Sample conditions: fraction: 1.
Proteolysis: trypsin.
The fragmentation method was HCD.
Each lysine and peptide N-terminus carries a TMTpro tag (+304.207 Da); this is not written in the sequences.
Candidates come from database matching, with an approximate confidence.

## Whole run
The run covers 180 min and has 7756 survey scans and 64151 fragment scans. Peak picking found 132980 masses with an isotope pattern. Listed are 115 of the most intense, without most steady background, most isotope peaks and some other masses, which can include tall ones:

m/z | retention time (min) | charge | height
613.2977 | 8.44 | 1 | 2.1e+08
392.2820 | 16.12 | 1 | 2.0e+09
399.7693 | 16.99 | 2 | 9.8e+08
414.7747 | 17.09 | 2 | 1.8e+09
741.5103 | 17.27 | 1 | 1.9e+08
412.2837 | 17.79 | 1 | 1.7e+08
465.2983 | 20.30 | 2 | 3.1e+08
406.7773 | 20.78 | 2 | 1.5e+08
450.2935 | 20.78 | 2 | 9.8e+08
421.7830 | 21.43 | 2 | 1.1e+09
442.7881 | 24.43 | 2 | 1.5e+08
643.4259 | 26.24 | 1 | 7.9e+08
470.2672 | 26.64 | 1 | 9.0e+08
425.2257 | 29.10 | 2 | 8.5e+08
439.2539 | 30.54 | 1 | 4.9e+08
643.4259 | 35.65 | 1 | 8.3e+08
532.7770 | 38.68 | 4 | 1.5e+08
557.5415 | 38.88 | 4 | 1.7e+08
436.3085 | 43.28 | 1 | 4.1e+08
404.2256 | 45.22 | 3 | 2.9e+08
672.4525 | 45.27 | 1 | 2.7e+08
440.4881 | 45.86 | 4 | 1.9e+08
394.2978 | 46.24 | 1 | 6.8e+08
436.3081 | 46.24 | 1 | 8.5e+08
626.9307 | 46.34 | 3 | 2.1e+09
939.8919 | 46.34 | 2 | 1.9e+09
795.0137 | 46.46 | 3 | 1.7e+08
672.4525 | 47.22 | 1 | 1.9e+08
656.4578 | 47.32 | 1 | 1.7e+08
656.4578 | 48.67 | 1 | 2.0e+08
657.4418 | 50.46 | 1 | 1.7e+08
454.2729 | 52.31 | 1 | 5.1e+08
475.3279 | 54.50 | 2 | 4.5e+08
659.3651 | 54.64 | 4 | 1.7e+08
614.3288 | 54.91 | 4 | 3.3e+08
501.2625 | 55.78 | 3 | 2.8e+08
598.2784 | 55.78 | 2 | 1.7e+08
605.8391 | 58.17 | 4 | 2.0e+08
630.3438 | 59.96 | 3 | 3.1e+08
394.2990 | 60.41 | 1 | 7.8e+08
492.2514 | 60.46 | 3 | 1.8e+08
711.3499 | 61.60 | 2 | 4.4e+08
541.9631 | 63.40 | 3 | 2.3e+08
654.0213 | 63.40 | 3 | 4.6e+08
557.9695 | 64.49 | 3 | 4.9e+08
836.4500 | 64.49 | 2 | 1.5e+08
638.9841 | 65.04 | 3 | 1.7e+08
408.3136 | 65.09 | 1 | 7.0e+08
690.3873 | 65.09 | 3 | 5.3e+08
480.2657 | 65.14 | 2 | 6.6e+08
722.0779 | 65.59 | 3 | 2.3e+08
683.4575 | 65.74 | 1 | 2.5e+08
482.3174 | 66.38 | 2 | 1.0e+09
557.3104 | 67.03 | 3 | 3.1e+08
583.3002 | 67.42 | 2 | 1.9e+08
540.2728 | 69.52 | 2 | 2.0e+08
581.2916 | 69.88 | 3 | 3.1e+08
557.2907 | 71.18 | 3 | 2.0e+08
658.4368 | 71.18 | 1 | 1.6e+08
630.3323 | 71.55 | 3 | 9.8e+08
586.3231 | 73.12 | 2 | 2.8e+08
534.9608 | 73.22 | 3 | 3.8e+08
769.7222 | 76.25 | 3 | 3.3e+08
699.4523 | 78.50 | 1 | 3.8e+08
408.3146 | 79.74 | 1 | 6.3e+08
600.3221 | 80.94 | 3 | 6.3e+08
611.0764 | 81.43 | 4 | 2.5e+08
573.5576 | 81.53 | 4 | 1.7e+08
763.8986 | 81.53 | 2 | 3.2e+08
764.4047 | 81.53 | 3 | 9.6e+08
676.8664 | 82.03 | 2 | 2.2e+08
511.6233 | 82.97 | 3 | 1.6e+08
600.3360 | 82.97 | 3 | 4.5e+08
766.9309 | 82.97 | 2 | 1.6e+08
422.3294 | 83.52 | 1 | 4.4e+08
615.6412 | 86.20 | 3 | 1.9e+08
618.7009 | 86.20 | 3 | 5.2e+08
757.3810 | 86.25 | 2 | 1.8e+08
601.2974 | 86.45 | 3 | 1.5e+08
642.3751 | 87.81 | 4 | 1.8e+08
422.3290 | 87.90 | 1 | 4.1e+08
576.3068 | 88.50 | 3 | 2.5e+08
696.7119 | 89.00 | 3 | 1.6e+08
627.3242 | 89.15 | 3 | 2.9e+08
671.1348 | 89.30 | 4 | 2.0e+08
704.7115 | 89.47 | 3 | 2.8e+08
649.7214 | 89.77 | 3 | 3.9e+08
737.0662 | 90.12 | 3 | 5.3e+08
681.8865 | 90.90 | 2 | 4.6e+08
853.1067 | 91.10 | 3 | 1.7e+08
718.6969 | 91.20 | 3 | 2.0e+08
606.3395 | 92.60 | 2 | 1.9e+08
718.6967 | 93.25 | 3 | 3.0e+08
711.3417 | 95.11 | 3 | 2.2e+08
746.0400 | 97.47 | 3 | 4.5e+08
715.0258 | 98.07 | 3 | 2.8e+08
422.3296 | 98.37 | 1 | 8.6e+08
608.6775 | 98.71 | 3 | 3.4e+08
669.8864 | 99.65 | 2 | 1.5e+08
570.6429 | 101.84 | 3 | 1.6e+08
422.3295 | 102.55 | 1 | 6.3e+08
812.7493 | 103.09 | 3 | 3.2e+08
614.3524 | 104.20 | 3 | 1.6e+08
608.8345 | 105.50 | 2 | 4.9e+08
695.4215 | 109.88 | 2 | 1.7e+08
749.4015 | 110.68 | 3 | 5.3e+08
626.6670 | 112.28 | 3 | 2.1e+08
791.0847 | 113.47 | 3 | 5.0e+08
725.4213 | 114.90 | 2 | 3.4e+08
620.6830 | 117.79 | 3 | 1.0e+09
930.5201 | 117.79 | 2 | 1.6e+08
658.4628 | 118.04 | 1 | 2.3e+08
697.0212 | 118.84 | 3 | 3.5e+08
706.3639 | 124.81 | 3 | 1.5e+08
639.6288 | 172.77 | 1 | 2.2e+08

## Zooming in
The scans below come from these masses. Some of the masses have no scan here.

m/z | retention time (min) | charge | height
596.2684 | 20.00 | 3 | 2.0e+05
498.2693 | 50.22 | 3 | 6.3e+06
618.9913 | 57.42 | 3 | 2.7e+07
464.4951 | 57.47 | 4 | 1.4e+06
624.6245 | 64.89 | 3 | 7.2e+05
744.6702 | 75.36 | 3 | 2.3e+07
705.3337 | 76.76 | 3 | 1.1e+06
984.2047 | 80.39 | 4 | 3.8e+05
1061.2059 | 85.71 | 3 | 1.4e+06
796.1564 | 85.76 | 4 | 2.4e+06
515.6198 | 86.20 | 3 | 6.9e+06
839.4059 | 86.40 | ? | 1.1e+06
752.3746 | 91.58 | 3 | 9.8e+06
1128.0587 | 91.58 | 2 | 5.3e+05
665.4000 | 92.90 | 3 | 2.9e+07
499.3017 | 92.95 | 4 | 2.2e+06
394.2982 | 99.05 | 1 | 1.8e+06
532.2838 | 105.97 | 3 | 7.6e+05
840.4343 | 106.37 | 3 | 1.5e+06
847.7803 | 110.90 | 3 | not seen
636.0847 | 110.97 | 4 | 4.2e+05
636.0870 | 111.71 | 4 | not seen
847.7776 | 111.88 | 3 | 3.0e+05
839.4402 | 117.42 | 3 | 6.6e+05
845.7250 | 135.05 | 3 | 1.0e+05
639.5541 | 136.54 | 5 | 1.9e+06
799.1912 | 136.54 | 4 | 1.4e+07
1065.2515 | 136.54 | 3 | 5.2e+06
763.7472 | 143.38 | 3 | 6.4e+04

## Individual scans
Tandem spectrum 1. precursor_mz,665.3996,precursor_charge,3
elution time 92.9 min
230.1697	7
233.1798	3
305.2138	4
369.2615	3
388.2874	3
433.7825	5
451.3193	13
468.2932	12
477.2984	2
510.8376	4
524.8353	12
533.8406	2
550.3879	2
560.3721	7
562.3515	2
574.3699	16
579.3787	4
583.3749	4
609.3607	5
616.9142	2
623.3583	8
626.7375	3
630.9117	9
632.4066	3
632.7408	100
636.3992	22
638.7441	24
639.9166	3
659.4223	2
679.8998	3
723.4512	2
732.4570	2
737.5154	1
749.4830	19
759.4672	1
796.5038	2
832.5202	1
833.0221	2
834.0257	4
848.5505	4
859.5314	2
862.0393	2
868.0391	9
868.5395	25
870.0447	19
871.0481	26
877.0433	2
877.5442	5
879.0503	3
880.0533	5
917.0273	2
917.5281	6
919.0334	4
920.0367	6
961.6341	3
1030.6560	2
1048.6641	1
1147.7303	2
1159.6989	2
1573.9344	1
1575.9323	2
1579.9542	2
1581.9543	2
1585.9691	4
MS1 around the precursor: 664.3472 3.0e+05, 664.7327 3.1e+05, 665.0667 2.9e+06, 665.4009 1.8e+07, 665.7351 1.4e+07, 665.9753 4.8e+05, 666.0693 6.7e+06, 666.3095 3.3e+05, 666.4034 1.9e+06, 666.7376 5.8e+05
Annotation: 451.3193 is y1 +K, 579.3787 is y2 +Q, 636.3992 is y3 +G, 749.4830 is y4 +L, 848.5505 is y5 +V, 961.6341 is y6 +L, 737.5154 is b1 +K, 369.2615 is b1++, 433.7825 is b2++ +E, 623.3583 is b5++ +S[+79.9663]LV, 679.8998 is b6++ +L, 562.3515 is y2-NH3, 732.4570 is y4-NH3, 1030.6560 is y7-H3PO4, 1159.6989 is y8-H3PO4, 468.2932 is b3-H3PO4++, 1048.6641 is b4-H3PO4, 524.8353 is b4-H3PO4++, 1147.7303 is b5-H3PO4, 574.3699 is b5-H3PO4++, 630.9117 is b6-H3PO4++, 659.4223 is b7-H3PO4++, 723.4512 is b8-H3PO4++, 632.7408 is parent-H3PO4+++, 305.2138 is whole tag
Candidates: {"KES[+79.9663]LVLGQK": "99%"}

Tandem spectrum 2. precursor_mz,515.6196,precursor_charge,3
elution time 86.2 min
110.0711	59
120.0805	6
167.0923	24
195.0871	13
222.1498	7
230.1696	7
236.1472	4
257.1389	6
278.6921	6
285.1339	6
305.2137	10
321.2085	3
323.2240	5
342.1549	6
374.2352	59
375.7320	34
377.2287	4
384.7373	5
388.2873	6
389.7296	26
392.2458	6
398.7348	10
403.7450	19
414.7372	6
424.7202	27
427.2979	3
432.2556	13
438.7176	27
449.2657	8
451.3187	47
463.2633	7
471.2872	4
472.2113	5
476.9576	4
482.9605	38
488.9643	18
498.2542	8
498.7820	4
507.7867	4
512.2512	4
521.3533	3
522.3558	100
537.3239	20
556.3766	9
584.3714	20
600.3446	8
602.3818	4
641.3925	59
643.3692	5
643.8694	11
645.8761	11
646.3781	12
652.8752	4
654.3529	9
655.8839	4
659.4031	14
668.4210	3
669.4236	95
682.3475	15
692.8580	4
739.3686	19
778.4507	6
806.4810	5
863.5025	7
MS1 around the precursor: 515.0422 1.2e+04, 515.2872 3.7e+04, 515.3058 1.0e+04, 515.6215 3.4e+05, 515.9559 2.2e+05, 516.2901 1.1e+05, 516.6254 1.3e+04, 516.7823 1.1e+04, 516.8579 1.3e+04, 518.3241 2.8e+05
Annotation: 451.3187 is y1 +K, 522.3558 is y2 +A, 669.4236 is y3 +F, 806.4810 is y4 +H, 403.7450 is y4++, 863.5025 is y5 +G, 432.2556 is y5++, 537.3239 is y7++ +PL, 472.2113 is b1 +S[+79.9663], 682.3475 is b3 +PL, 739.3686 is b4 +G, 438.7176 is b5++ +H, 512.2512 is b6++ +F, 471.2872 is b2-H3PO4, 584.3714 is b3-H3PO4, 641.3925 is b4-H3PO4, 778.4507 is b5-H3PO4, 389.7296 is b5-H3PO4++, 463.2633 is b6-H3PO4++, 498.7820 is b7-H3PO4++, 654.3529 is a3, 482.9605 is parent-H3PO4+++, 167.0923 is int GH-CO, 195.0871 is int GH, 257.1389 is int HF-CO, 285.1339 is int HF, 342.1549 is int GHF, 110.0711 is H immonium, 120.0805 is F immonium, 305.2137 is whole tag
Candidates: {"S[+79.9663]PLGHFAK": "99%"}

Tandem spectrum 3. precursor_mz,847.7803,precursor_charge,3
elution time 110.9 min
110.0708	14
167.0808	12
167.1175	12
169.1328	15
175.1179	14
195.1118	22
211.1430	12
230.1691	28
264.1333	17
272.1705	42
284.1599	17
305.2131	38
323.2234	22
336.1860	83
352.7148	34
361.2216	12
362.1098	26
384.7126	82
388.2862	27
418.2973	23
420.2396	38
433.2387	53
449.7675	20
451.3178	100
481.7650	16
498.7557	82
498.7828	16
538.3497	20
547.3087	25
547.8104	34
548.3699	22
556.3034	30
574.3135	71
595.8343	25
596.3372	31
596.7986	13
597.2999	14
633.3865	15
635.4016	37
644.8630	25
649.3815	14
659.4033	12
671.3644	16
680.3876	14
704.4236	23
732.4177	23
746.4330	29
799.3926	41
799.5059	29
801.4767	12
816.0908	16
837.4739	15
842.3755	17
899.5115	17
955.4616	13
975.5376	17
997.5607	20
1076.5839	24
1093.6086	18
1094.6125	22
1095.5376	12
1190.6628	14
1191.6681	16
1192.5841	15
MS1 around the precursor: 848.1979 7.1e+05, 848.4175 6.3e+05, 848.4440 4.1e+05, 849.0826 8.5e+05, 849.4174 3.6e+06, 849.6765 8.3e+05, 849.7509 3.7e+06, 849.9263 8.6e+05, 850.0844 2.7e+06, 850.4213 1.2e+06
Annotation: 175.1179 is y1 +R, 272.1705 is y2 +P, 420.2396 is b1 +D, 574.3135 is b3 +PG, 671.3644 is b4 +P, 899.5115 is y9-H3PO4, 498.7828 is y10-H3PO4++, 1093.6086 is y11-H3PO4, 547.3087 is y11-H3PO4++, 1190.6628 is y12-H3PO4, 595.8343 is y12-H3PO4++, 556.3034 is b3-H2O, 305.2131 is whole tag, 596.3372 is y12-H3PO4++ iso1, 1094.6125 is y11-H3PO4 iso1, 1191.6681 is y12-H3PO4 iso1
Candidates: {"DPGPPPPPPPPPPPPPPGLS[+79.9663]PR": "85%"}

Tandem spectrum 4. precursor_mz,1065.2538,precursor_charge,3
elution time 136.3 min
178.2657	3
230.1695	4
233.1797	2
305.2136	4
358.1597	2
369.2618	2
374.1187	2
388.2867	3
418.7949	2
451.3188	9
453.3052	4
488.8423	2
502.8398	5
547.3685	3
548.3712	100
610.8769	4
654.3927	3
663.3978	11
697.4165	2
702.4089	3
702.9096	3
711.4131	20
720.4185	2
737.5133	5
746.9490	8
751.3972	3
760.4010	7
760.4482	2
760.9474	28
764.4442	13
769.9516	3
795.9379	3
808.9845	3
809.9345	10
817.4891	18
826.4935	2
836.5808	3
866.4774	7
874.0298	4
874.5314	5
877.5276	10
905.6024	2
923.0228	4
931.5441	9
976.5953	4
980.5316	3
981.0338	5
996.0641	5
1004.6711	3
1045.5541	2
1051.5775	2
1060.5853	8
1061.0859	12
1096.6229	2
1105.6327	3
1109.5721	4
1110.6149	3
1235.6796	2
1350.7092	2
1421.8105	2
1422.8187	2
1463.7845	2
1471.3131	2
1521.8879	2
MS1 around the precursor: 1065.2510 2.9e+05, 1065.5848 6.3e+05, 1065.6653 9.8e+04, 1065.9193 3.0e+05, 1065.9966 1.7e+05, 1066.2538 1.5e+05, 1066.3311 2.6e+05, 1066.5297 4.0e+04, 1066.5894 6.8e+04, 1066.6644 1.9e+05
Annotation: 451.3188 is y1 +K, 548.3712 is y2 +P, 663.3978 is y3 +D, 764.4442 is y4 +T, 877.5276 is y5 +L, 976.5953 is y6 +V, 1105.6327 is y7 +E, 737.5133 is b1 +K, 369.2618 is b1++, 836.5808 is b2 +V, 418.7949 is b2++, 760.4010 is b8++, 809.9345 is b9++ +V, 866.4774 is b10++ +L, 923.0228 is b11++ +L, 980.5316 is b12++ +D, 1109.5721 is b14++ +EE, 905.6024 is b3-H3PO4, 453.3052 is b3-H3PO4++, 1004.6711 is b4-H3PO4, 502.8398 is b4-H3PO4++, 610.8769 is b6-H3PO4++, 654.3927 is b7-H3PO4++, 1421.8105 is b8-H3PO4, 711.4131 is b8-H3PO4++, 751.3972 is b8-H2O++, 760.9474 is b9-H3PO4++, 817.4891 is b10-H3PO4++, 874.0298 is b11-H3PO4++, 931.5441 is b12-H3PO4++, 996.0641 is b13-H3PO4++, 1060.5853 is b14-H3PO4++, 358.1597 is int LDE, 374.1187 is int DEE, 305.2136 is whole tag, 874.5314 is b11-H3PO4++ iso1, 981.0338 is b12++ iso1, 1061.0859 is b14-H3PO4++ iso1, 1422.8187 is b8-H3PO4 iso1
Candidates: {"KVS[+79.9663]VSESNVLLDEEVLTDPK": "98%"}

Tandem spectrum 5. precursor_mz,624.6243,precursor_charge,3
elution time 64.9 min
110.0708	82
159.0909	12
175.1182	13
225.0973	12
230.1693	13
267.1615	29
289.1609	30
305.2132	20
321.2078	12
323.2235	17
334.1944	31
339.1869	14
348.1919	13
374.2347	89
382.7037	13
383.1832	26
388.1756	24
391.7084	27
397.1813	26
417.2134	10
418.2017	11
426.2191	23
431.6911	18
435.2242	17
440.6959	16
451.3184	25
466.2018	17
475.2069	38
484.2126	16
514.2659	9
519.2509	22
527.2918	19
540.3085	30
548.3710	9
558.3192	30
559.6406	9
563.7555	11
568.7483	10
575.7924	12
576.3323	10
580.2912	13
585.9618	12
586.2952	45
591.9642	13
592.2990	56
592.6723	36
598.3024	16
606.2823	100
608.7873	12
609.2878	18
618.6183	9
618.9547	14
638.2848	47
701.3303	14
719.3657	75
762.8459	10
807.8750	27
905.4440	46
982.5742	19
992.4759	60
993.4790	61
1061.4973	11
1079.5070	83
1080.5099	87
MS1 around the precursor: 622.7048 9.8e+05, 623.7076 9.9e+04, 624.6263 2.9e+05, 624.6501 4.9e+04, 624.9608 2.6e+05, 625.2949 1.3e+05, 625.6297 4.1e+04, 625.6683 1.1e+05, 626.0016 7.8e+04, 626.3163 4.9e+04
Annotation: 175.1182 is y1 +R, 289.1609 is y3 +GG, 418.2017 is y4 +E, 519.2509 is y5 +T, 606.2823 is y6 +S, 719.3657 is y7 +L, 905.4440 is y8 +W, 992.4759 is y9 +S, 1079.5070 is y10 +S, 608.7873 is y11++ +H, 397.1813 is b4++, 440.6959 is b5++ +S, 484.2126 is b6++ +S, 1061.4973 is y10-H2O, 558.3192 is b3-H3PO4, 638.2848 is b3-H2O, 348.1919 is b4-H3PO4++, 388.1756 is b4-H2O++, 391.7084 is b5-H3PO4++, 431.6911 is b5-H2O++, 435.2242 is b6-H3PO4++, 475.2069 is b6-H2O++, 591.9642 is parent-H3PO4+++, 618.6183 is parent-H2O+++, 225.0973 is int SH, 110.0708 is H immonium, 159.0909 is W immonium, 305.2132 is whole tag, 609.2878 is y11++ iso1, 618.9547 is parent-H2O+++ iso1, 993.4790 is y9 iso1, 1080.5099 is y10 iso1
Candidates: {"S[+79.9663]PSHSSWLSTEGGR": "99%"}

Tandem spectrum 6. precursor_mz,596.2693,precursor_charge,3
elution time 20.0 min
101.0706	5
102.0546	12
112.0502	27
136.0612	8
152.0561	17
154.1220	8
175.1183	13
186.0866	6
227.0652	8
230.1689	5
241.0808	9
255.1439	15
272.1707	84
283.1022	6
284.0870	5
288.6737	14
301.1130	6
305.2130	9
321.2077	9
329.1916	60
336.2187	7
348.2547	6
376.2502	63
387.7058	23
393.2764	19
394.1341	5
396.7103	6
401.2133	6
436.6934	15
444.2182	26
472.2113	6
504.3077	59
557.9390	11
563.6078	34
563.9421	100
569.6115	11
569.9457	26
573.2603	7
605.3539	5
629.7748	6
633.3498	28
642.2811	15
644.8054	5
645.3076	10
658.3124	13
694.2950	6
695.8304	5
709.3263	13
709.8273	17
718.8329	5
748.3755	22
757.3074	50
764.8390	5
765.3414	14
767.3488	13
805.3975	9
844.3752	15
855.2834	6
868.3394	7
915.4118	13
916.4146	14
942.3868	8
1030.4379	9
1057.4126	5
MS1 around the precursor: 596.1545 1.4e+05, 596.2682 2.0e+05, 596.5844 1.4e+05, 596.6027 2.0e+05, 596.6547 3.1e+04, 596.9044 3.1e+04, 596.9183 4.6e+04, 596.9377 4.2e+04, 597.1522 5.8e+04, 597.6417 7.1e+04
Annotation: 175.1183 is y1 +R, 272.1707 is y2 +P, 401.2133 is y3 +E, 658.3124 is y6 +GAE, 844.3752 is y8 +GE, 915.4118 is y9 +A, 1030.4379 is y10 +D, 288.6737 is b2++ +RD, 436.6934 is b4++ +T[+79.9663]D, 472.2113 is b5++ +A, 255.1439 is y2-NH3, 387.7058 is b4-H3PO4++, 644.8054 is b10-H3PO4++, 709.3263 is b11-H3PO4++, 563.6078 is parent-H3PO4+++, 102.0546 is E immonium, 305.2130 is whole tag, 709.8273 is b11-H3PO4++ iso1, 916.4146 is y9 iso1
Candidates: {"RDT[+79.9663]DAGEGAEEPR": "98%"}

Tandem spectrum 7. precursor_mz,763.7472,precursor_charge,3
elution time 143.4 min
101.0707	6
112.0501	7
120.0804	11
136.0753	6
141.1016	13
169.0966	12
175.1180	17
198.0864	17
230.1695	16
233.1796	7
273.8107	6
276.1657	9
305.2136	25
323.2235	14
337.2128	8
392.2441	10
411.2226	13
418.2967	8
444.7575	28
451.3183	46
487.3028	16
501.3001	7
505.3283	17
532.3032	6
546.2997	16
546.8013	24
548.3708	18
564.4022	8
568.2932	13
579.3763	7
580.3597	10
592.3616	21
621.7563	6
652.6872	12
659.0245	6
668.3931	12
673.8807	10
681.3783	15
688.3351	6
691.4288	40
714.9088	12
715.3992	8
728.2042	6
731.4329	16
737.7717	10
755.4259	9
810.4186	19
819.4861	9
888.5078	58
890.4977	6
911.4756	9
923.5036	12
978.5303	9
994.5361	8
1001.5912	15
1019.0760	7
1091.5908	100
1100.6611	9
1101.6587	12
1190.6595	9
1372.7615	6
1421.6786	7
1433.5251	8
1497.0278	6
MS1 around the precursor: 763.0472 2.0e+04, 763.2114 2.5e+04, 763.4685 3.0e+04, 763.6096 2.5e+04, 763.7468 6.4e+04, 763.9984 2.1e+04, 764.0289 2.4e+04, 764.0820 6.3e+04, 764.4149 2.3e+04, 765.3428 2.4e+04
Annotation: 175.1180 is y1 +R, 568.2932 is y5, 681.3783 is y6 +I, 810.4186 is y7 +E, 923.5036 is y8 +L, 994.5361 is y9 +A, 1091.5908 is y10 +P, 546.2997 is y10++, 1190.6595 is y11 +V, 418.2967 is b1 +I, 505.3283 is b2 +S, 592.3616 is b3 +S, 691.4288 is b4 +V, 819.4861 is b5 +Q, 1372.7615 is y13-H3PO4, 888.5078 is b6-H3PO4, 1001.5912 is b7-H3PO4, 1100.6611 is b8-H3PO4, 141.1016 is int PA-CO, 169.0966 is int PA, 411.2226 is int PALE, 101.0707 is Q immonium, 305.2136 is whole tag, 1101.6587 is b8-H3PO4 iso1
Candidates: {"ISSVQS[+79.9663]IVPALEIANAHR": "99%"}

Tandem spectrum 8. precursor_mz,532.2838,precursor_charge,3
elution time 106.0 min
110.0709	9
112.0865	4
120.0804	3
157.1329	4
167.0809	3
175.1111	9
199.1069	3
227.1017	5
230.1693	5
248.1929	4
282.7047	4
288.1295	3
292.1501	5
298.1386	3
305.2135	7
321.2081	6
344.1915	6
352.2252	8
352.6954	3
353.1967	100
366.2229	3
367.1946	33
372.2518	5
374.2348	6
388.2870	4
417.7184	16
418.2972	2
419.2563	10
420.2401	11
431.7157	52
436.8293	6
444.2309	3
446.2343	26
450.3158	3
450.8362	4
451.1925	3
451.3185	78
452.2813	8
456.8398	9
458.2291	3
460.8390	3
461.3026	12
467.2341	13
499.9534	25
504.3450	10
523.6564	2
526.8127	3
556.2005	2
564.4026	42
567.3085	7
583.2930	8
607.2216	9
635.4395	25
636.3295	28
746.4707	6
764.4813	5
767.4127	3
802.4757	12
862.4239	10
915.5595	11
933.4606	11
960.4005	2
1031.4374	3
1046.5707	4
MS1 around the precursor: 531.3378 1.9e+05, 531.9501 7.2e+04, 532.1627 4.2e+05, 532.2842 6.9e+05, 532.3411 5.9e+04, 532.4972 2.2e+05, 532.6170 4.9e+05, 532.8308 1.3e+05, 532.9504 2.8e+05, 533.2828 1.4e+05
Annotation: 451.3185 is y1 +K, 564.4026 is y2 +L, 282.7047 is y2++, 635.4395 is y3 +A, 764.4813 is y4 +E, 420.2401 is b1 +D, 567.3085 is b2 +F, 960.4005 is b5 +S[+79.9663]PE, 1031.4374 is b6 +A, 746.4707 is y4-H2O, 374.2348 is y4-NH3++, 636.3295 is b3-H3PO4, 862.4239 is b5-H3PO4, 933.4606 is b6-H3PO4, 298.1386 is int PEA, 120.0804 is F immonium, 305.2135 is whole tag
Candidates: {"DFS[+79.9663]PEALK": "98%"}

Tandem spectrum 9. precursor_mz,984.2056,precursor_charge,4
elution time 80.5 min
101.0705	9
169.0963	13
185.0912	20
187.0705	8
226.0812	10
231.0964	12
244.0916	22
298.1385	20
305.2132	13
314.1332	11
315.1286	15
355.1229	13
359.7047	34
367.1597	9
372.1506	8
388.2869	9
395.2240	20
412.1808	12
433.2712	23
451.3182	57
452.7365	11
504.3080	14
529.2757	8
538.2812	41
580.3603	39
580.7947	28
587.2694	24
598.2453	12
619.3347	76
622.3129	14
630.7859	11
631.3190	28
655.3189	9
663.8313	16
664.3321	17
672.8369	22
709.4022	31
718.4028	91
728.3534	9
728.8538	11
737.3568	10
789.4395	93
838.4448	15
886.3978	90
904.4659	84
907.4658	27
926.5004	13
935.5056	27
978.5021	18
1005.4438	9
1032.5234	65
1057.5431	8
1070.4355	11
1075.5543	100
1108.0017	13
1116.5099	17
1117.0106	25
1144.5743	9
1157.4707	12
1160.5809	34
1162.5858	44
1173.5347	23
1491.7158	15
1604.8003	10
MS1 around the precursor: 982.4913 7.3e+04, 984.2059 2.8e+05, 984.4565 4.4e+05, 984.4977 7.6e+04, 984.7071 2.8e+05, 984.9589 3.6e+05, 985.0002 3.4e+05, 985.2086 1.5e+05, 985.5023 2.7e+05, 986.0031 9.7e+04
Annotation: 451.3182 is y1 +K, 580.3603 is y2 +E, 709.4022 is y3 +E, 838.4448 is y4 +E, 1005.4438 is y5 +S[+79.9663], 1173.5347 is y7 +PA, 587.2694 is y7++, 630.7859 is y8++ +S, 433.2712 is b1 +Q, 504.3080 is b2 +A, 619.3347 is b3 +D, 718.4028 is b4 +V, 789.4395 is b5 +A, 904.4659 is b6 +D, 1032.5234 is b7 +Q, 1160.5809 is b8 +Q, 1491.7158 is b11 +TTE, 1604.8003 is b12 +L, 907.4658 is y5-H3PO4, 978.5021 is y6-H3PO4, 1075.5543 is y7-H3PO4, 538.2812 is y7-H3PO4++, 1162.5858 is y8-H3PO4, 1116.5099 is y18-H3PO4++, 169.0963 is int PA, 185.0912 is int SP, 187.0705 is int AD, 231.0964 is int TE, 244.0916 is int DQ, 298.1385 is int PAE, 315.1286 is int ADQ, 372.1506 is int DQQ, 412.1808 is int PAEN, 598.2453 is int PAENGE, 101.0705 is Q immonium, 305.2132 is whole tag, 1117.0106 is y18-H3PO4++ iso1
Candidates: {"QADVADQQTTELPAENGETENQSPAS[+79.9663]EEEK": "99%"}

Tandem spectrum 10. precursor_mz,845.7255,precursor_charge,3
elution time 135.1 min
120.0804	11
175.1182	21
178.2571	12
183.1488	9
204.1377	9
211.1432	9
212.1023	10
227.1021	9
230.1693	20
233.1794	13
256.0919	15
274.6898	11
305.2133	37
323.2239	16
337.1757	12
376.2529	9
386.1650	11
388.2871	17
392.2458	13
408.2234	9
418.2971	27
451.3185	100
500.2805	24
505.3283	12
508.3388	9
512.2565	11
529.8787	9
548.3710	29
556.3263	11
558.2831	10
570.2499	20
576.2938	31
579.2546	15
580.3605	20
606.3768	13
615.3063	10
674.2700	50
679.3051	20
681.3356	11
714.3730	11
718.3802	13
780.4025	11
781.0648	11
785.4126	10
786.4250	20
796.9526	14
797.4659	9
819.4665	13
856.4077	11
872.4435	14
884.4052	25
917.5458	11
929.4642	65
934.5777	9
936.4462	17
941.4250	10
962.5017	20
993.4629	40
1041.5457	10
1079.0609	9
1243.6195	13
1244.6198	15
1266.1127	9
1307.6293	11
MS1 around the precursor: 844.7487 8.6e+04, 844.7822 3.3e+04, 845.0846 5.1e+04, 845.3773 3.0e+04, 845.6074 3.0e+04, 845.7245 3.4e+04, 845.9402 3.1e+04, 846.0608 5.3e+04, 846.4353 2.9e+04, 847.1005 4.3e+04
Annotation: 175.1182 is y1 +R, 679.3051 is y5, 936.4462 is y8 +SAV, 993.4629 is y9 +G, 1307.6293 is y12 +SNL, 392.2458 is b1 +S, 674.2700 is b3 +S[+79.9663]D, 884.4052 is b5 +PL, 941.4250 is b6 +G, 500.2805 is y4-CH4SO, 615.3063 is y5-CH4SO, 714.3730 is y6-CH4SO, 785.4126 is y7-CH4SO, 872.4435 is y8-CH4SO, 929.4642 is y9-CH4SO, 1243.6195 is y12-CH4SO, 576.2938 is b3-H3PO4, 786.4250 is b5-H3PO4, 856.4077 is a5, 305.2133 is whole tag, 1244.6198 is y12-CH4SO iso1
Candidates: {"SS[+79.9663]DPLGDTASNLGSAVDELM[+15.9949]R": "85%"}

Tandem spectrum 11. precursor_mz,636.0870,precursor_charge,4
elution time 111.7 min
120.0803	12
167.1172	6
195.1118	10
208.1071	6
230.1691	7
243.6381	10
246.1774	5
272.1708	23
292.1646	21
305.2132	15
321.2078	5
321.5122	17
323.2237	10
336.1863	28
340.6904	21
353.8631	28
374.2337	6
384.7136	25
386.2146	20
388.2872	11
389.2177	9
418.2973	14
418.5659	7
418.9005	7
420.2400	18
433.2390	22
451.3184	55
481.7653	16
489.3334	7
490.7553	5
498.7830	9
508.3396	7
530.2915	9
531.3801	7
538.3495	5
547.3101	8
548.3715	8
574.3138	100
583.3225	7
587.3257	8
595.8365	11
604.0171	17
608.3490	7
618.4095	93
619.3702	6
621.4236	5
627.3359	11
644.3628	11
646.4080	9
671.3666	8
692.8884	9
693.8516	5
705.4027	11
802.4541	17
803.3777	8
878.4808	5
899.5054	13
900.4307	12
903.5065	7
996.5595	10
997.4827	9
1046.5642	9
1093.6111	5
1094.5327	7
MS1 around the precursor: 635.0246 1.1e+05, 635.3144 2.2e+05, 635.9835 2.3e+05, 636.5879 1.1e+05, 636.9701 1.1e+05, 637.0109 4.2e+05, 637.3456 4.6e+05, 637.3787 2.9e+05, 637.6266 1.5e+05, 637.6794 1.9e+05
The same neutral mass as scan 3, at another charge. Shared peaks include scan 3's b1, b3, b4 and y2.
Annotation: 272.1708 is y2 +PR, 803.3777 is y7, 900.4307 is y8 +P, 997.4827 is y9 +P, 1094.5327 is y10 +P, 420.2400 is b1 +D, 574.3138 is b3 +PG, 671.3666 is b4 +P, 608.3490 is y6-H3PO4, 705.4027 is y7-H3PO4, 802.4541 is y8-H3PO4, 899.5054 is y9-H3PO4, 996.5595 is y10-H3PO4, 498.7830 is y10-H3PO4++, 1093.6111 is y11-H3PO4, 547.3101 is y11-H3PO4++, 595.8365 is y12-H3PO4++, 644.3628 is y13-H3PO4++, 692.8884 is y14-H3PO4++, 292.1646 is int PPP, 389.2177 is int PPPP, 583.3225 is int PPPPPP, 305.2132 is whole tag
Candidates: {"DPGPPPPPPPPPPPPPPGLS[+79.9663]PR": "90%"}

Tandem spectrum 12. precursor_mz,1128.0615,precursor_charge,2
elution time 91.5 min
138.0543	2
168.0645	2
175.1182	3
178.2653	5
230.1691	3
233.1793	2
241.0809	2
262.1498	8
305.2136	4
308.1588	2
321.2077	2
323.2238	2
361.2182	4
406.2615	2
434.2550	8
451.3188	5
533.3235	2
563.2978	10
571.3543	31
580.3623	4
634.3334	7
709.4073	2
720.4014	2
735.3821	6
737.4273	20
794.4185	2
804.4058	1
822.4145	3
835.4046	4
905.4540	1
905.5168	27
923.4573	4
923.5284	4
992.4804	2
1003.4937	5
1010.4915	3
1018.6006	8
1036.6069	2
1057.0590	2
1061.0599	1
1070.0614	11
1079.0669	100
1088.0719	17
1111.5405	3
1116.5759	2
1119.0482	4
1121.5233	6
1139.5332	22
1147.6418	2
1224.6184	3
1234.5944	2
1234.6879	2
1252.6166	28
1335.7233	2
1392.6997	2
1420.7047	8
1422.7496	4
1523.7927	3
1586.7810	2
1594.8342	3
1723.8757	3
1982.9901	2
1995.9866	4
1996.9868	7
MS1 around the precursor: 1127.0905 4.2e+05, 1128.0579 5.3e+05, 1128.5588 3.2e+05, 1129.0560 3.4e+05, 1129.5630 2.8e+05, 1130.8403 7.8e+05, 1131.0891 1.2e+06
Annotation: 175.1182 is y1 +R, 262.1498 is y2 +S, 361.2182 is y3 +V, 571.3543 is y5 +PI, 835.4046 is y7 +PS[+79.9663], 1003.4937 is y9 +PA, 1116.5759 is y10 +I, 434.2550 is b1 +E, 563.2978 is b2 +E, 634.3334 is b3 +A, 735.3821 is b4 +T, 822.4145 is b5 +S, 923.4573 is b6 +T, 1010.4915 is b7 +S, 1139.5332 is b8 +E, 1252.6166 is b9 +I, 1420.7047 is b11 +PA, 737.4273 is y7-H3PO4, 905.5168 is y9-H3PO4, 1018.6006 is y10-H3PO4, 1147.6418 is y11-H3PO4, 1335.7233 is y13-H3PO4, 1422.7496 is y14-H3PO4, 1523.7927 is y15-H3PO4, 1594.8342 is y16-H3PO4, 1723.8757 is y17-H3PO4, 804.4058 is b5-H2O, 905.4540 is b6-H2O, 992.4804 is b7-H2O, 1121.5233 is b8-H2O, 1586.7810 is b13-H3PO4, 406.2615 is a1, 794.4185 is a5, 1111.5405 is a8, 1224.6184 is a9, 1079.0669 is parent-H3PO4++, 1119.0482 is parent-H2O++, 305.2136 is whole tag
Candidates: {"EEATSTSEIPAPS[+79.9663]PIVSR": "99%"}

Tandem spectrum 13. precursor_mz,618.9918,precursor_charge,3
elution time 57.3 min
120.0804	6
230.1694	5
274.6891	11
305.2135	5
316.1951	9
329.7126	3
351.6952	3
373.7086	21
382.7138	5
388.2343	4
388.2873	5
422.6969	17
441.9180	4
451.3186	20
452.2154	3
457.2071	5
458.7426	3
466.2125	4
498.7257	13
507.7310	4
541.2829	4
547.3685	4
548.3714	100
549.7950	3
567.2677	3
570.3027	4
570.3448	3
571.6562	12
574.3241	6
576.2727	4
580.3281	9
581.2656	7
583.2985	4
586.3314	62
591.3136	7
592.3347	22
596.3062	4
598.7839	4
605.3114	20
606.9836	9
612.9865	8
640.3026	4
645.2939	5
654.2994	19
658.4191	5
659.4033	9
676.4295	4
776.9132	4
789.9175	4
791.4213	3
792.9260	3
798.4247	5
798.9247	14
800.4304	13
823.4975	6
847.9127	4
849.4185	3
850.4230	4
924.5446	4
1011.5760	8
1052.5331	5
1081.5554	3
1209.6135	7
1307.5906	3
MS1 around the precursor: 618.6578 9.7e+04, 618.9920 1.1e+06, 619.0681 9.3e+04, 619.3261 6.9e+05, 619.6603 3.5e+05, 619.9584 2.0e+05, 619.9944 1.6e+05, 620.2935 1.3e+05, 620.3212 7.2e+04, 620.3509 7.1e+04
Annotation: 451.3186 is y1 +K, 548.3714 is y2 +P, 274.6891 is y2++, 676.4295 is y3 +Q, 823.4975 is y4 +F, 924.5446 is y5 +T, 1011.5760 is y6 +S, 422.6969 is b4++, 466.2125 is b5++ +S, 1307.5906 is b8 +TFQ, 654.2994 is b8++, 658.4191 is y3-H2O, 659.4033 is y3-NH3, 316.1951 is b3-H3PO4++, 373.7086 is b4-H3PO4++, 457.2071 is b5-H2O++, 507.7310 is b6-H2O++, 1081.5554 is b7-H3PO4, 541.2829 is b7-H3PO4++, 581.2656 is b7-H2O++, 1209.6135 is b8-H3PO4, 605.3114 is b8-H3PO4++, 645.2939 is b8-H2O++, 586.3314 is parent-H3PO4+++, 612.9865 is parent-H2O+++, 120.0804 is F immonium, 305.2135 is whole tag
Candidates: {"RTS[+79.9663]DSTFQPK": "70%", "RT[+79.9663]SDSTFQPK": "25%"}
Localization is not certain.

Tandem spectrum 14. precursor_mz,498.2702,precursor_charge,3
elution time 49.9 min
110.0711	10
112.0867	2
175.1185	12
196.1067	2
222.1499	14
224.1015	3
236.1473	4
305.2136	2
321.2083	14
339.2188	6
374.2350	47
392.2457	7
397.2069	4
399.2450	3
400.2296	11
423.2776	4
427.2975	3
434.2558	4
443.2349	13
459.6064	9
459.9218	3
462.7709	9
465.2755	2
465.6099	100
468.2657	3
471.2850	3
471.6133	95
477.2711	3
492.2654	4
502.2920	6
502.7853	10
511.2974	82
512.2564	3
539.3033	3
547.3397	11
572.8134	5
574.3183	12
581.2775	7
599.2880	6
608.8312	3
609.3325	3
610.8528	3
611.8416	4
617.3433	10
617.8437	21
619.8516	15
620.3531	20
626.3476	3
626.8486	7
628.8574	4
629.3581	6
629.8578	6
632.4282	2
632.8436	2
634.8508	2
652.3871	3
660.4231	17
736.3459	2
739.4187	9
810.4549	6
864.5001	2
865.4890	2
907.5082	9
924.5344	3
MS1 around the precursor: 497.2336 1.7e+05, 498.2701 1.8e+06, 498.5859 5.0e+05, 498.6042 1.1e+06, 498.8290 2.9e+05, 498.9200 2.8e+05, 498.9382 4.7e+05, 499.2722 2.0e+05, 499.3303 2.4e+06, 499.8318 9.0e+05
Annotation: 175.1185 is y1 +R, 400.2296 is y3 +PQ, 924.5344 is y8, 462.7709 is y8++, 511.2974 is y9++ +P, 539.3033 is y4-NH3, 652.3871 is y5-NH3, 739.4187 is y6-NH3, 810.4549 is y7-NH3, 907.5082 is y8-NH3, 502.2920 is y9-H2O++, 502.7853 is y9-NH3++, 471.2850 is b2-H3PO4, 610.8528 is b9-H3PO4++, 465.6099 is parent-H3PO4+++, 492.2654 is parent-H2O+++, 112.0867 is R-NH3 immonium, 305.2136 is whole tag
Candidates: {"S[+79.9663]PPASLRPQR": "75%"}

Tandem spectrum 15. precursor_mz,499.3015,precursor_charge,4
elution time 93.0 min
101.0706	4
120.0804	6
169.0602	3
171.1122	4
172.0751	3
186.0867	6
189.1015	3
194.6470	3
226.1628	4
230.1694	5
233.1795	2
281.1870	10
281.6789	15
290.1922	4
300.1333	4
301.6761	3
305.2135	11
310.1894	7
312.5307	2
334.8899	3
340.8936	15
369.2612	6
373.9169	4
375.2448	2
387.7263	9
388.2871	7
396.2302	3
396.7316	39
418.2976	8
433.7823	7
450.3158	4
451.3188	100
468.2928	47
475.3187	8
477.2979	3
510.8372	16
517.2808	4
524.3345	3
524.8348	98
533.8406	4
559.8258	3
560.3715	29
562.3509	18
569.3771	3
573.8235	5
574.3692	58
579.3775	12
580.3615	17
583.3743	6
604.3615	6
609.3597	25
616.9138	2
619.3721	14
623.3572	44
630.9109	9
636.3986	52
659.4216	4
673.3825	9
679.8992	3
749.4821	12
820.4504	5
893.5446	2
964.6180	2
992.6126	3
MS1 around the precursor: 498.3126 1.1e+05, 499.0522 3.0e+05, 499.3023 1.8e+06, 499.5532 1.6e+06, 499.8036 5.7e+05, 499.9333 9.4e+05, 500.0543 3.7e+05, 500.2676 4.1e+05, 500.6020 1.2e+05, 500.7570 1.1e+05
The same neutral mass as scan 1, at another charge and at about the same time. The peaks in common include scan 1's b1++, b2++, b5++, b6++, y1, y2, y3 and y4.
Annotation: 451.3188 is y1 +K, 226.1628 is y1++, 579.3775 is y2 +Q, 290.1922 is y2++, 636.3986 is y3 +G, 749.4821 is y4 +L, 375.2448 is y4++, 369.2612 is b1++ +K, 433.7823 is b2++ +E, 517.2808 is b3++ +S[+79.9663], 573.8235 is b4++ +L, 623.3572 is b5++ +V, 679.8992 is b6++ +L, 562.3509 is y2-NH3, 281.6789 is y2-NH3++, 619.3721 is y3-NH3, 310.1894 is y3-NH3++, 468.2928 is b3-H3PO4++, 524.8348 is b4-H3PO4++, 574.3692 is b5-H3PO4++, 630.9109 is b6-H3PO4++, 659.4216 is b7-H3PO4++, 171.1122 is int LG, 186.0867 is int GQ, 101.0706 is Q immonium, 305.2135 is whole tag
Candidates: {"KES[+79.9663]LVLGQK": "99%"}

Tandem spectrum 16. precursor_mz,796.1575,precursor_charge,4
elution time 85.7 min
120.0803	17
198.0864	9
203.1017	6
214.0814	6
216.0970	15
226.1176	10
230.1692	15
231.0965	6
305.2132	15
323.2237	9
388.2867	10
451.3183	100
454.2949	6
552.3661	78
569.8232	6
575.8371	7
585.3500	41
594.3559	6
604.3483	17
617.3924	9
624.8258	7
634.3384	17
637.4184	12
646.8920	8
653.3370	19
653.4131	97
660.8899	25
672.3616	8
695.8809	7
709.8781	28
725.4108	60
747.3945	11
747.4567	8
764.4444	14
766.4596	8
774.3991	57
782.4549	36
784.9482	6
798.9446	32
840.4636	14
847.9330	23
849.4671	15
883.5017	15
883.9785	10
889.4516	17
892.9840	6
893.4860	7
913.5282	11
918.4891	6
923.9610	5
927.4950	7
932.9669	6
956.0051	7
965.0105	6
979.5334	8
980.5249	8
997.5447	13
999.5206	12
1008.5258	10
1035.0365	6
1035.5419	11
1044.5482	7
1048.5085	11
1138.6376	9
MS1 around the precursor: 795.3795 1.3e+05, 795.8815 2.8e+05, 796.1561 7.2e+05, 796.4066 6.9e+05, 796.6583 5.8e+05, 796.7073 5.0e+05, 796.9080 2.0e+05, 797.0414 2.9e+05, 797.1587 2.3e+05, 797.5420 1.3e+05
Annotation: 451.3183 is y1 +K, 552.3661 is y2 +T, 653.4131 is y3 +T, 782.4549 is y4 +E, 883.5017 is y5 +T, 997.5447 is y6 +N, 624.8258 is b5++, 653.3370 is b6++ +G, 709.8781 is b7++ +L, 774.3991 is b8++ +E, 847.9330 is b9++ +F, 764.4444 is y4-H2O, 979.5334 is y6-H2O, 980.5249 is y6-NH3, 454.2949 is b3-H3PO4++, 575.8371 is b5-H3PO4++, 604.3483 is b6-H3PO4++, 660.8899 is b7-H3PO4++, 725.4108 is b8-H3PO4++, 798.9446 is b9-H3PO4++, 849.4671 is b10-H3PO4++, 889.4516 is b10-H2O++, 892.9840 is b11-H3PO4++, 932.9669 is b11-H2O++, 965.0105 is b13-H3PO4++, 1008.5258 is b14-H3PO4++, 1048.5085 is b14-H2O++, 198.0864 is int NT-H2O, 203.1017 is int TT, 216.0970 is int NT, 231.0965 is int TE, 120.0803 is F immonium, 305.2132 is whole tag, 893.4860 is b11-H3PO4++ iso1
Candidates: {"T[+79.9663]KSENGLEFTSSGSANTETTK": "60%", "TKS[+79.9663]ENGLEFTSSGSANTETTK": "40%"}
Localization is not certain.

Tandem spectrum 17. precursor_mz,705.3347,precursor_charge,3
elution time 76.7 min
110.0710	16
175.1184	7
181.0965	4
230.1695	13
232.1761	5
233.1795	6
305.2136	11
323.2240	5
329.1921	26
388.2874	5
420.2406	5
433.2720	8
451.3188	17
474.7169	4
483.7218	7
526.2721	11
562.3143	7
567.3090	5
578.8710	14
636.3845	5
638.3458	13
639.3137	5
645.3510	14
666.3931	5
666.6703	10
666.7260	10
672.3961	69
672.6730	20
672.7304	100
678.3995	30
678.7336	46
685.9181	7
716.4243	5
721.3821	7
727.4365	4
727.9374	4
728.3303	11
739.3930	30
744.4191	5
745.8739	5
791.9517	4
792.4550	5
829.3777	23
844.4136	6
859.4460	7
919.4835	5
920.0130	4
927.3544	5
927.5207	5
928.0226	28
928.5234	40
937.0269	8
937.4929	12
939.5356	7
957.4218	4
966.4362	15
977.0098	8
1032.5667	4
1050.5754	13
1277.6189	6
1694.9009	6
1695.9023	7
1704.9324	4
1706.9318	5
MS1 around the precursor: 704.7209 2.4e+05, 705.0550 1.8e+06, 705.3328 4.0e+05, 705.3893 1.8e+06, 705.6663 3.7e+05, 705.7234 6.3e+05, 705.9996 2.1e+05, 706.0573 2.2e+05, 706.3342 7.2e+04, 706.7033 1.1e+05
Annotation: 175.1184 is y1 +R, 329.1921 is y3 +PG, 927.3544 is y8, 420.2406 is b1 +D, 567.3090 is b2 +F, 638.3458 is b3 +A, 739.3930 is b4 +T, 937.4929 is b6 +PT, 1050.5754 is b7 +L, 745.8739 is b11++, 526.2721 is y5-H3PO4, 728.3303 is y7-H3PO4, 829.3777 is y8-H3PO4, 966.4362 is y9-H3PO4, 483.7218 is y9-H3PO4++, 1277.6189 is y12-H3PO4, 639.3137 is y12-H3PO4++, 721.3821 is b4-H2O, 919.4835 is b6-H2O, 1032.5667 is b7-H2O, 844.4136 is b13-H3PO4++, 672.6730 is parent-H3PO4+++, 110.0710 is H immonium, 305.2136 is whole tag
Candidates: {"DFATPTLHTSDQS[+79.9663]PGR": "98%"}

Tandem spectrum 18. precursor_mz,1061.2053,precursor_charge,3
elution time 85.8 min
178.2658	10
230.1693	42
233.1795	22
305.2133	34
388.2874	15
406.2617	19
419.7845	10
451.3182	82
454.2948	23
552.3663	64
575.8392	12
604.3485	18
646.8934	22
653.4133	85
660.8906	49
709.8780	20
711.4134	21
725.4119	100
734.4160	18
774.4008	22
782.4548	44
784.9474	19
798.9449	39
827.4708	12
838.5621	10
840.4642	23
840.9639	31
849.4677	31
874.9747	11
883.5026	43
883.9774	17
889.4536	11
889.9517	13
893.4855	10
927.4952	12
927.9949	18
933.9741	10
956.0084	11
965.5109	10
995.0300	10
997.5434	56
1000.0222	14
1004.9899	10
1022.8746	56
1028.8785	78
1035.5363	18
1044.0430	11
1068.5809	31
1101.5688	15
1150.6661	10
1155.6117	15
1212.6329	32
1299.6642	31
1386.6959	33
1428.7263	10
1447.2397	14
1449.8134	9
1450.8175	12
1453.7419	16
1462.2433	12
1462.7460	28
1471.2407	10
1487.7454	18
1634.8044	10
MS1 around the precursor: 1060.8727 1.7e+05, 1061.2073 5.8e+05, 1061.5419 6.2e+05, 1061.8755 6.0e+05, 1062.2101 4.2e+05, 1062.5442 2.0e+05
Annotation: 451.3182 is y1 +K, 552.3663 is y2 +T, 653.4133 is y3 +T, 782.4548 is y4 +E, 883.5026 is y5 +T, 997.5434 is y6 +N, 1068.5809 is y7 +A, 1155.6117 is y8 +S, 1212.6329 is y9 +G, 1299.6642 is y10 +S, 1386.6959 is y11 +S, 1487.7454 is y12 +T, 1634.8044 is y13 +F, 406.2617 is b1 +T, 838.5621 is b2 +K, 419.7845 is b2++, 709.8780 is b7++, 774.4008 is b8++ +E, 454.2948 is b3-H3PO4++, 1150.6661 is b5-H3PO4, 575.8392 is b5-H3PO4++, 604.3485 is b6-H3PO4++, 660.8906 is b7-H3PO4++, 1449.8134 is b8-H3PO4, 725.4119 is b8-H3PO4++, 798.9449 is b9-H3PO4++, 849.4677 is b10-H3PO4++, 889.4536 is b10-H2O++, 889.9517 is b10-NH3++, 1004.9899 is b13-H2O++, 1044.0430 is b15-H3PO4++, 305.2133 is whole tag, 1450.8175 is b8-H3PO4 iso1
Candidates: {"TKS[+79.9663]ENGLEFTSSGSANTETTK": "98%"}

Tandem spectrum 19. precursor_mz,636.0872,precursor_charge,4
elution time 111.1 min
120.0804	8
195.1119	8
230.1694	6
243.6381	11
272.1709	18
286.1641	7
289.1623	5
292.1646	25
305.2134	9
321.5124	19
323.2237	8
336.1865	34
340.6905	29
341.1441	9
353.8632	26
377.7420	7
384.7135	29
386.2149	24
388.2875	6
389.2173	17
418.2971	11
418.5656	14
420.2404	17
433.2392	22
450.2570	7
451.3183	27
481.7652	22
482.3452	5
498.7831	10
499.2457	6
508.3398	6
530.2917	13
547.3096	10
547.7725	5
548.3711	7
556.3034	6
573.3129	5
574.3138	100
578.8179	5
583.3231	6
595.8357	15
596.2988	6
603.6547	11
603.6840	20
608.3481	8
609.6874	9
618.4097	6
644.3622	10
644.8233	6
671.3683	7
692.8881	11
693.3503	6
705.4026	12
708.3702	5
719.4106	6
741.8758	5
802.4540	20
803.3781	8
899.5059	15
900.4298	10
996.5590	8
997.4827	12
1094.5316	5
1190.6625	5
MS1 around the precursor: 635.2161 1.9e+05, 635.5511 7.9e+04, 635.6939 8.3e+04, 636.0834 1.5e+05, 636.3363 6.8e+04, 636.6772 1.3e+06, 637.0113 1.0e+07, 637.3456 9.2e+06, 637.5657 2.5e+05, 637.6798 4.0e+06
Same neutral mass as scan 3, in a different charge state and at about the same time. The peaks in common include scan 3's b1, b3, b4 and y2.
Annotation: 272.1709 is y2 +PR, 803.3781 is y7, 900.4298 is y8 +P, 997.4827 is y9 +P, 499.2457 is y9++, 1094.5316 is y10 +P, 547.7725 is y10++, 596.2988 is y11++ +P, 644.8233 is y12++ +P, 693.3503 is y13++ +P, 741.8758 is y14++ +P, 420.2404 is b1 +D, 574.3138 is b3 +PG, 671.3683 is b4 +P, 608.3481 is y6-H3PO4, 705.4026 is y7-H3PO4, 802.4540 is y8-H3PO4, 899.5059 is y9-H3PO4, 450.2570 is y9-H3PO4++, 996.5590 is y10-H3PO4, 498.7831 is y10-H3PO4++, 547.3096 is y11-H3PO4++, 1190.6625 is y12-H3PO4, 595.8357 is y12-H3PO4++, 644.3622 is y13-H3PO4++, 692.8881 is y14-H3PO4++, 556.3034 is b3-H2O, 195.1119 is int PP, 292.1646 is int PPP, 389.2173 is int PPPP, 583.3231 is int PPPPPP, 305.2134 is whole tag
Candidates: {"DPGPPPPPPPPPPPPPPGLS[+79.9663]PR": "90%"}

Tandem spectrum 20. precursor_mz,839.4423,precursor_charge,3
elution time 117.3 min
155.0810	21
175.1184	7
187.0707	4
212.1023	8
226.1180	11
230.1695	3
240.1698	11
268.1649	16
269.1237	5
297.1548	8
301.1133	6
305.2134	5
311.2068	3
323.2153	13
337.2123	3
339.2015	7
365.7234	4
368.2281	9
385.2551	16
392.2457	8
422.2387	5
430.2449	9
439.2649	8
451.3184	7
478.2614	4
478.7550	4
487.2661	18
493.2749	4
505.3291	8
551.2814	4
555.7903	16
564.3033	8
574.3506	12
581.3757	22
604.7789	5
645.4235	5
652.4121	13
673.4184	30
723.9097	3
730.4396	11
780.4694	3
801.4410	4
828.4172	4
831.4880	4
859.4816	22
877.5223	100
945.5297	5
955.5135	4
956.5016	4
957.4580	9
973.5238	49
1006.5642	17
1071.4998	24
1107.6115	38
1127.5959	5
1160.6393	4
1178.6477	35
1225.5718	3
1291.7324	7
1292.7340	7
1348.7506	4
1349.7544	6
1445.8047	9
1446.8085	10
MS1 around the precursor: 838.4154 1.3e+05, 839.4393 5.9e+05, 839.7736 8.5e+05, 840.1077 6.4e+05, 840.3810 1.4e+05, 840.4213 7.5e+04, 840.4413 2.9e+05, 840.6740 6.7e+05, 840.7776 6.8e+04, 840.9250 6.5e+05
Annotation: 175.1184 is y1 +R, 385.2551 is y3 +PI, 581.3757 is y5 +PV, 652.4121 is y6 +A, 780.4694 is y7 +Q, 877.5223 is y8 +P, 439.2649 is y8++, 1006.5642 is y9 +E, 1107.6115 is y10 +T, 1178.6477 is y11 +A, 1291.7324 is y12 +L, 1348.7506 is y13 +G, 1445.8047 is y14 +P, 392.2457 is b1 +S, 505.3291 is b2 +I, 828.4172 is b5 +S[+79.9663]VG, 957.4580 is b6 +E, 1071.4998 is b7 +N, 1225.5718 is b9 +PG, 368.2281 is y3-NH3, 1160.6393 is y11-H2O, 574.3506 is b3-H3PO4, 673.4184 is b4-H3PO4, 730.4396 is b5-H3PO4, 859.4816 is b6-H3PO4, 973.5238 is b7-H3PO4, 1127.5959 is b9-H3PO4, 155.0810 is int PG, 187.0707 is int GE, 212.1023 is int NP, 226.1180 is int PQ, 268.1649 is int PGL, 269.1237 is int NPG, 297.1548 is int PQA, 301.1133 is int GEN, 339.2015 is int PGLA, 493.2749 is int PQAPV, 305.2134 is whole tag, 1292.7340 is y12 iso1, 1349.7544 is y13 iso1, 1446.8085 is y14 iso1
Candidates: {"SIS[+79.9663]VGENPGLATEPQAPVPIR": "99%"}

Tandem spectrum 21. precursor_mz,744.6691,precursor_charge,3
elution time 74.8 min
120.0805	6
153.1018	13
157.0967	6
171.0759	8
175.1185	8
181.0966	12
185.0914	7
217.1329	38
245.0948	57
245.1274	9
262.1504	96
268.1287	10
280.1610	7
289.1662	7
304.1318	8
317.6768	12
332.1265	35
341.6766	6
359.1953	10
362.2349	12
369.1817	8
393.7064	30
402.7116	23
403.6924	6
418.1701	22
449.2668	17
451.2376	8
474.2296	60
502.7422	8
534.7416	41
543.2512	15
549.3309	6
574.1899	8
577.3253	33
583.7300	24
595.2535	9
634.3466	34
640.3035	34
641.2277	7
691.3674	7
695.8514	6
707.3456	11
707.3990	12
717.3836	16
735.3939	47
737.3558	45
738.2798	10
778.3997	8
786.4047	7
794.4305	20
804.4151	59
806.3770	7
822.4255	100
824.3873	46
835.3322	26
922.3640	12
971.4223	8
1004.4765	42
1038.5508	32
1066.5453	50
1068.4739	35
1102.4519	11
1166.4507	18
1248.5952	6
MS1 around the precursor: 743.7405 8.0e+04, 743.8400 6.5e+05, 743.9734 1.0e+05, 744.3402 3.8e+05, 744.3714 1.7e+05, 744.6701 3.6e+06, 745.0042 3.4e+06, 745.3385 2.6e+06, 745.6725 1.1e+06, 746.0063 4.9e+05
Annotation: 175.1185 is y1 +R, 262.1504 is y2 +S, 474.2296 is y4 +PD, 641.2277 is y5 +S[+79.9663], 738.2798 is y6 +P, 835.3322 is y7 +P, 418.1701 is y7++, 922.3640 is y8 +S, 1166.4507 is y10 +PM[+15.9949], 583.7300 is y10++, 362.2349 is b1 +G, 449.2668 is b2 +S, 577.3253 is b3 +Q, 634.3466 is b4 +G, 735.3939 is b5 +T, 822.4255 is b6 +S, 1066.5453 is b8 +PF, 543.2512 is y5-H3PO4, 640.3035 is y6-H3PO4, 737.3558 is y7-H3PO4, 369.1817 is y7-H3PO4++, 824.3873 is y8-H3PO4, 971.4223 is y9-H3PO4, 1068.4739 is y10-H3PO4, 1102.4519 is y10-CH4SO, 534.7416 is y10-H3PO4++, 717.3836 is b5-H2O, 804.4151 is b6-H2O, 549.3309 is a3, 707.3990 is a5, 794.4305 is a6, 1038.5508 is a8, 157.0967 is int SP-CO, 185.0914 is int SP, 217.1329 is int PF-CO, 245.0948 is int PM[+15.9949], 245.1274 is int PF, 332.1265 is int PM[+15.9949]S, 574.1899 is int PPS[+79.9663]PD, 120.0805 is F immonium
Candidates: {"GSQGTSPFPM[+15.9949]SPPS[+79.9663]PDSR": "99%"}

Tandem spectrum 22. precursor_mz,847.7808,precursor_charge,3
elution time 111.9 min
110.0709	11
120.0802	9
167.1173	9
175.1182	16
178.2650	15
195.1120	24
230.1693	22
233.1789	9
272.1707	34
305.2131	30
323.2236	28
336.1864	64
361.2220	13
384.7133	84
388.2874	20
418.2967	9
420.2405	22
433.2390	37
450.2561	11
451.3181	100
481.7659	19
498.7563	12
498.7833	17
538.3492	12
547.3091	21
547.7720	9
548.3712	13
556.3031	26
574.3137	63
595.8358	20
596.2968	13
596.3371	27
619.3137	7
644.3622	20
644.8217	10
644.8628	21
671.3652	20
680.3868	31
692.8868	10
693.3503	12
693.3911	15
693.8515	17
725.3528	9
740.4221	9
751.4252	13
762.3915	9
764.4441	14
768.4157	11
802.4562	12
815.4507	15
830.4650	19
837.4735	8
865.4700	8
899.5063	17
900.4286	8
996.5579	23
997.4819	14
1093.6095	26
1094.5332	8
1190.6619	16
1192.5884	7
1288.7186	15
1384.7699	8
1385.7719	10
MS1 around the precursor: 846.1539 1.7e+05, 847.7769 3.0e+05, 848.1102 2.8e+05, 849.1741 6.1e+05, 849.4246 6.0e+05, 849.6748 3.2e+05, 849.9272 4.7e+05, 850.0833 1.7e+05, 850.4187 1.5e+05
Same neutral mass as scan 19, in a different charge state. Shared peaks include scan 19's y2, y8, y9, y10, y10++, y11++, y12++ and y13++.
Annotation: 175.1182 is y1 +R, 272.1707 is y2 +P, 900.4286 is y8, 997.4819 is y9 +P, 1094.5332 is y10 +P, 547.7720 is y10++, 596.2968 is y11++ +P, 644.8217 is y12++ +P, 693.3503 is y13++ +P, 420.2405 is b1 +D, 574.3137 is b3 +PG, 671.3652 is b4 +P, 768.4157 is b5 +P, 865.4700 is b6 +P, 802.4562 is y8-H3PO4, 899.5063 is y9-H3PO4, 450.2561 is y9-H3PO4++, 996.5579 is y10-H3PO4, 498.7833 is y10-H3PO4++, 1093.6095 is y11-H3PO4, 547.3091 is y11-H3PO4++, 1190.6619 is y12-H3PO4, 595.8358 is y12-H3PO4++, 644.3622 is y13-H3PO4++, 1384.7699 is y14-H3PO4, 692.8868 is y14-H3PO4++, 556.3031 is b3-H2O, 740.4221 is a5, 837.4735 is a6, 305.2131 is whole tag, 596.3371 is y12-H3PO4++ iso1, 644.8628 is y13-H3PO4++ iso1, 693.3911 is y14-H3PO4++ iso1, 693.8515 is y13++ iso1, 1385.7719 is y14-H3PO4 iso1
Candidates: {"DPGPPPPPPPPPPPPPPGLS[+79.9663]PR": "90%"}

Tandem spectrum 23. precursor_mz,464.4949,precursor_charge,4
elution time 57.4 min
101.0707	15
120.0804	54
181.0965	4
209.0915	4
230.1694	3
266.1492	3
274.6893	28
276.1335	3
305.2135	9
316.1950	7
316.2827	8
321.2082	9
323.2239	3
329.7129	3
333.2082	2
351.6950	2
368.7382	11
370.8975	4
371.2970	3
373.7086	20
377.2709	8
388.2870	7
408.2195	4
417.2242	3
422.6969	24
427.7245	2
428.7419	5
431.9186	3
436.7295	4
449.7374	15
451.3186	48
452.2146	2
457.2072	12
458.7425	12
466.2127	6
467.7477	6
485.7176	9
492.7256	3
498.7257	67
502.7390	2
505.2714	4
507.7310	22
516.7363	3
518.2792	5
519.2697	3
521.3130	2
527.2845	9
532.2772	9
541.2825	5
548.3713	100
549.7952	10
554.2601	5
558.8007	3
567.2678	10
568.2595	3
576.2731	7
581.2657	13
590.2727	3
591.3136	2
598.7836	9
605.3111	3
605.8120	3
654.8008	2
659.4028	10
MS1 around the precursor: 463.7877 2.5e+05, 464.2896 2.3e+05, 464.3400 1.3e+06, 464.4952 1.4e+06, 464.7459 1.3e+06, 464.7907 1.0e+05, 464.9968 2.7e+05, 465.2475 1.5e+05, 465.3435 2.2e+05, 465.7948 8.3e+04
Annotation: 451.3186 is y1 +K, 548.3713 is y2 +P, 274.6893 is y2++, 422.6969 is b4++, 466.2127 is b5++ +S, 516.7363 is b6++ +T, 590.2727 is b7++ +F, 659.4028 is y3-NH3, 316.1950 is b3-H3PO4++, 373.7086 is b4-H3PO4++, 417.2242 is b5-H3PO4++, 457.2072 is b5-H2O++, 467.7477 is b6-H3PO4++, 507.7310 is b6-H2O++, 541.2825 is b7-H3PO4++, 581.2657 is b7-H2O++, 605.3111 is b8-H3PO4++, 276.1335 is int FQ, 101.0707 is Q immonium, 120.0804 is F immonium, 305.2135 is whole tag, 605.8120 is b8-H3PO4++ iso1
Candidates: {"RTS[+79.9663]DSTFQPK": "70%", "RT[+79.9663]SDSTFQPK": "25%"}
Localization is not certain.

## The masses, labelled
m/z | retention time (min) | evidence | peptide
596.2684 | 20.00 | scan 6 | RDT[+79.9663]DAGEGAEEPR
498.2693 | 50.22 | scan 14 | S[+79.9663]PPASLRPQR (uncertain)
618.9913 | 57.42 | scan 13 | RTS[+79.9663]DSTFQPK (site uncertain)
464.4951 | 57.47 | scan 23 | RTS[+79.9663]DSTFQPK (site uncertain)
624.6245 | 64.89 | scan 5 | S[+79.9663]PSHSSWLSTEGGR
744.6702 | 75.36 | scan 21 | GSQGTSPFPM[+15.9949]SPPS[+79.9663]PDSR
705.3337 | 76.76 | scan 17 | DFATPTLHTSDQS[+79.9663]PGR
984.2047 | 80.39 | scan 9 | QADVADQQTTELPAENGETENQSPAS[+79.9663]EEEK
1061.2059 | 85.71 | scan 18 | TKS[+79.9663]ENGLEFTSSGSANTETTK
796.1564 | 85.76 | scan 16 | T[+79.9663]KSENGLEFTSSGSANTETTK (site uncertain)
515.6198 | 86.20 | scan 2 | S[+79.9663]PLGHFAK
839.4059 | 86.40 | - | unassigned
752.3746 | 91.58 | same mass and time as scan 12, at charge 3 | EEATSTSEIPAPS[+79.9663]PIVSR
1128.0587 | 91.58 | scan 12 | EEATSTSEIPAPS[+79.9663]PIVSR
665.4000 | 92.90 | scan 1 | KES[+79.9663]LVLGQK
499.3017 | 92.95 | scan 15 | KES[+79.9663]LVLGQK
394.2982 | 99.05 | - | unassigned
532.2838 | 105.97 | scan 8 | DFS[+79.9663]PEALK
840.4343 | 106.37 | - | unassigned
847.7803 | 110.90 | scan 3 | DPGPPPPPPPPPPPPPPGLS[+79.9663]PR
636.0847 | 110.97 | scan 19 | DPGPPPPPPPPPPPPPPGLS[+79.9663]PR
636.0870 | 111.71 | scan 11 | DPGPPPPPPPPPPPPPPGLS[+79.9663]PR
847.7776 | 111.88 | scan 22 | DPGPPPPPPPPPPPPPPGLS[+79.9663]PR
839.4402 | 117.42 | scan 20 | SIS[+79.9663]VGENPGLATEPQAPVPIR
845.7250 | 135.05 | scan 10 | SS[+79.9663]DPLGDTASNLGSAVDELM[+15.9949]R
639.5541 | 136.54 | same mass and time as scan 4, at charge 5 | KVS[+79.9663]VSESNVLLDEEVLTDPK
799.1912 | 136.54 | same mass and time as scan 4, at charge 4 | KVS[+79.9663]VSESNVLLDEEVLTDPK
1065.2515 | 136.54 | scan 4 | KVS[+79.9663]VSESNVLLDEEVLTDPK
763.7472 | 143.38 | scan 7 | ISSVQS[+79.9663]IVPALEIANAHR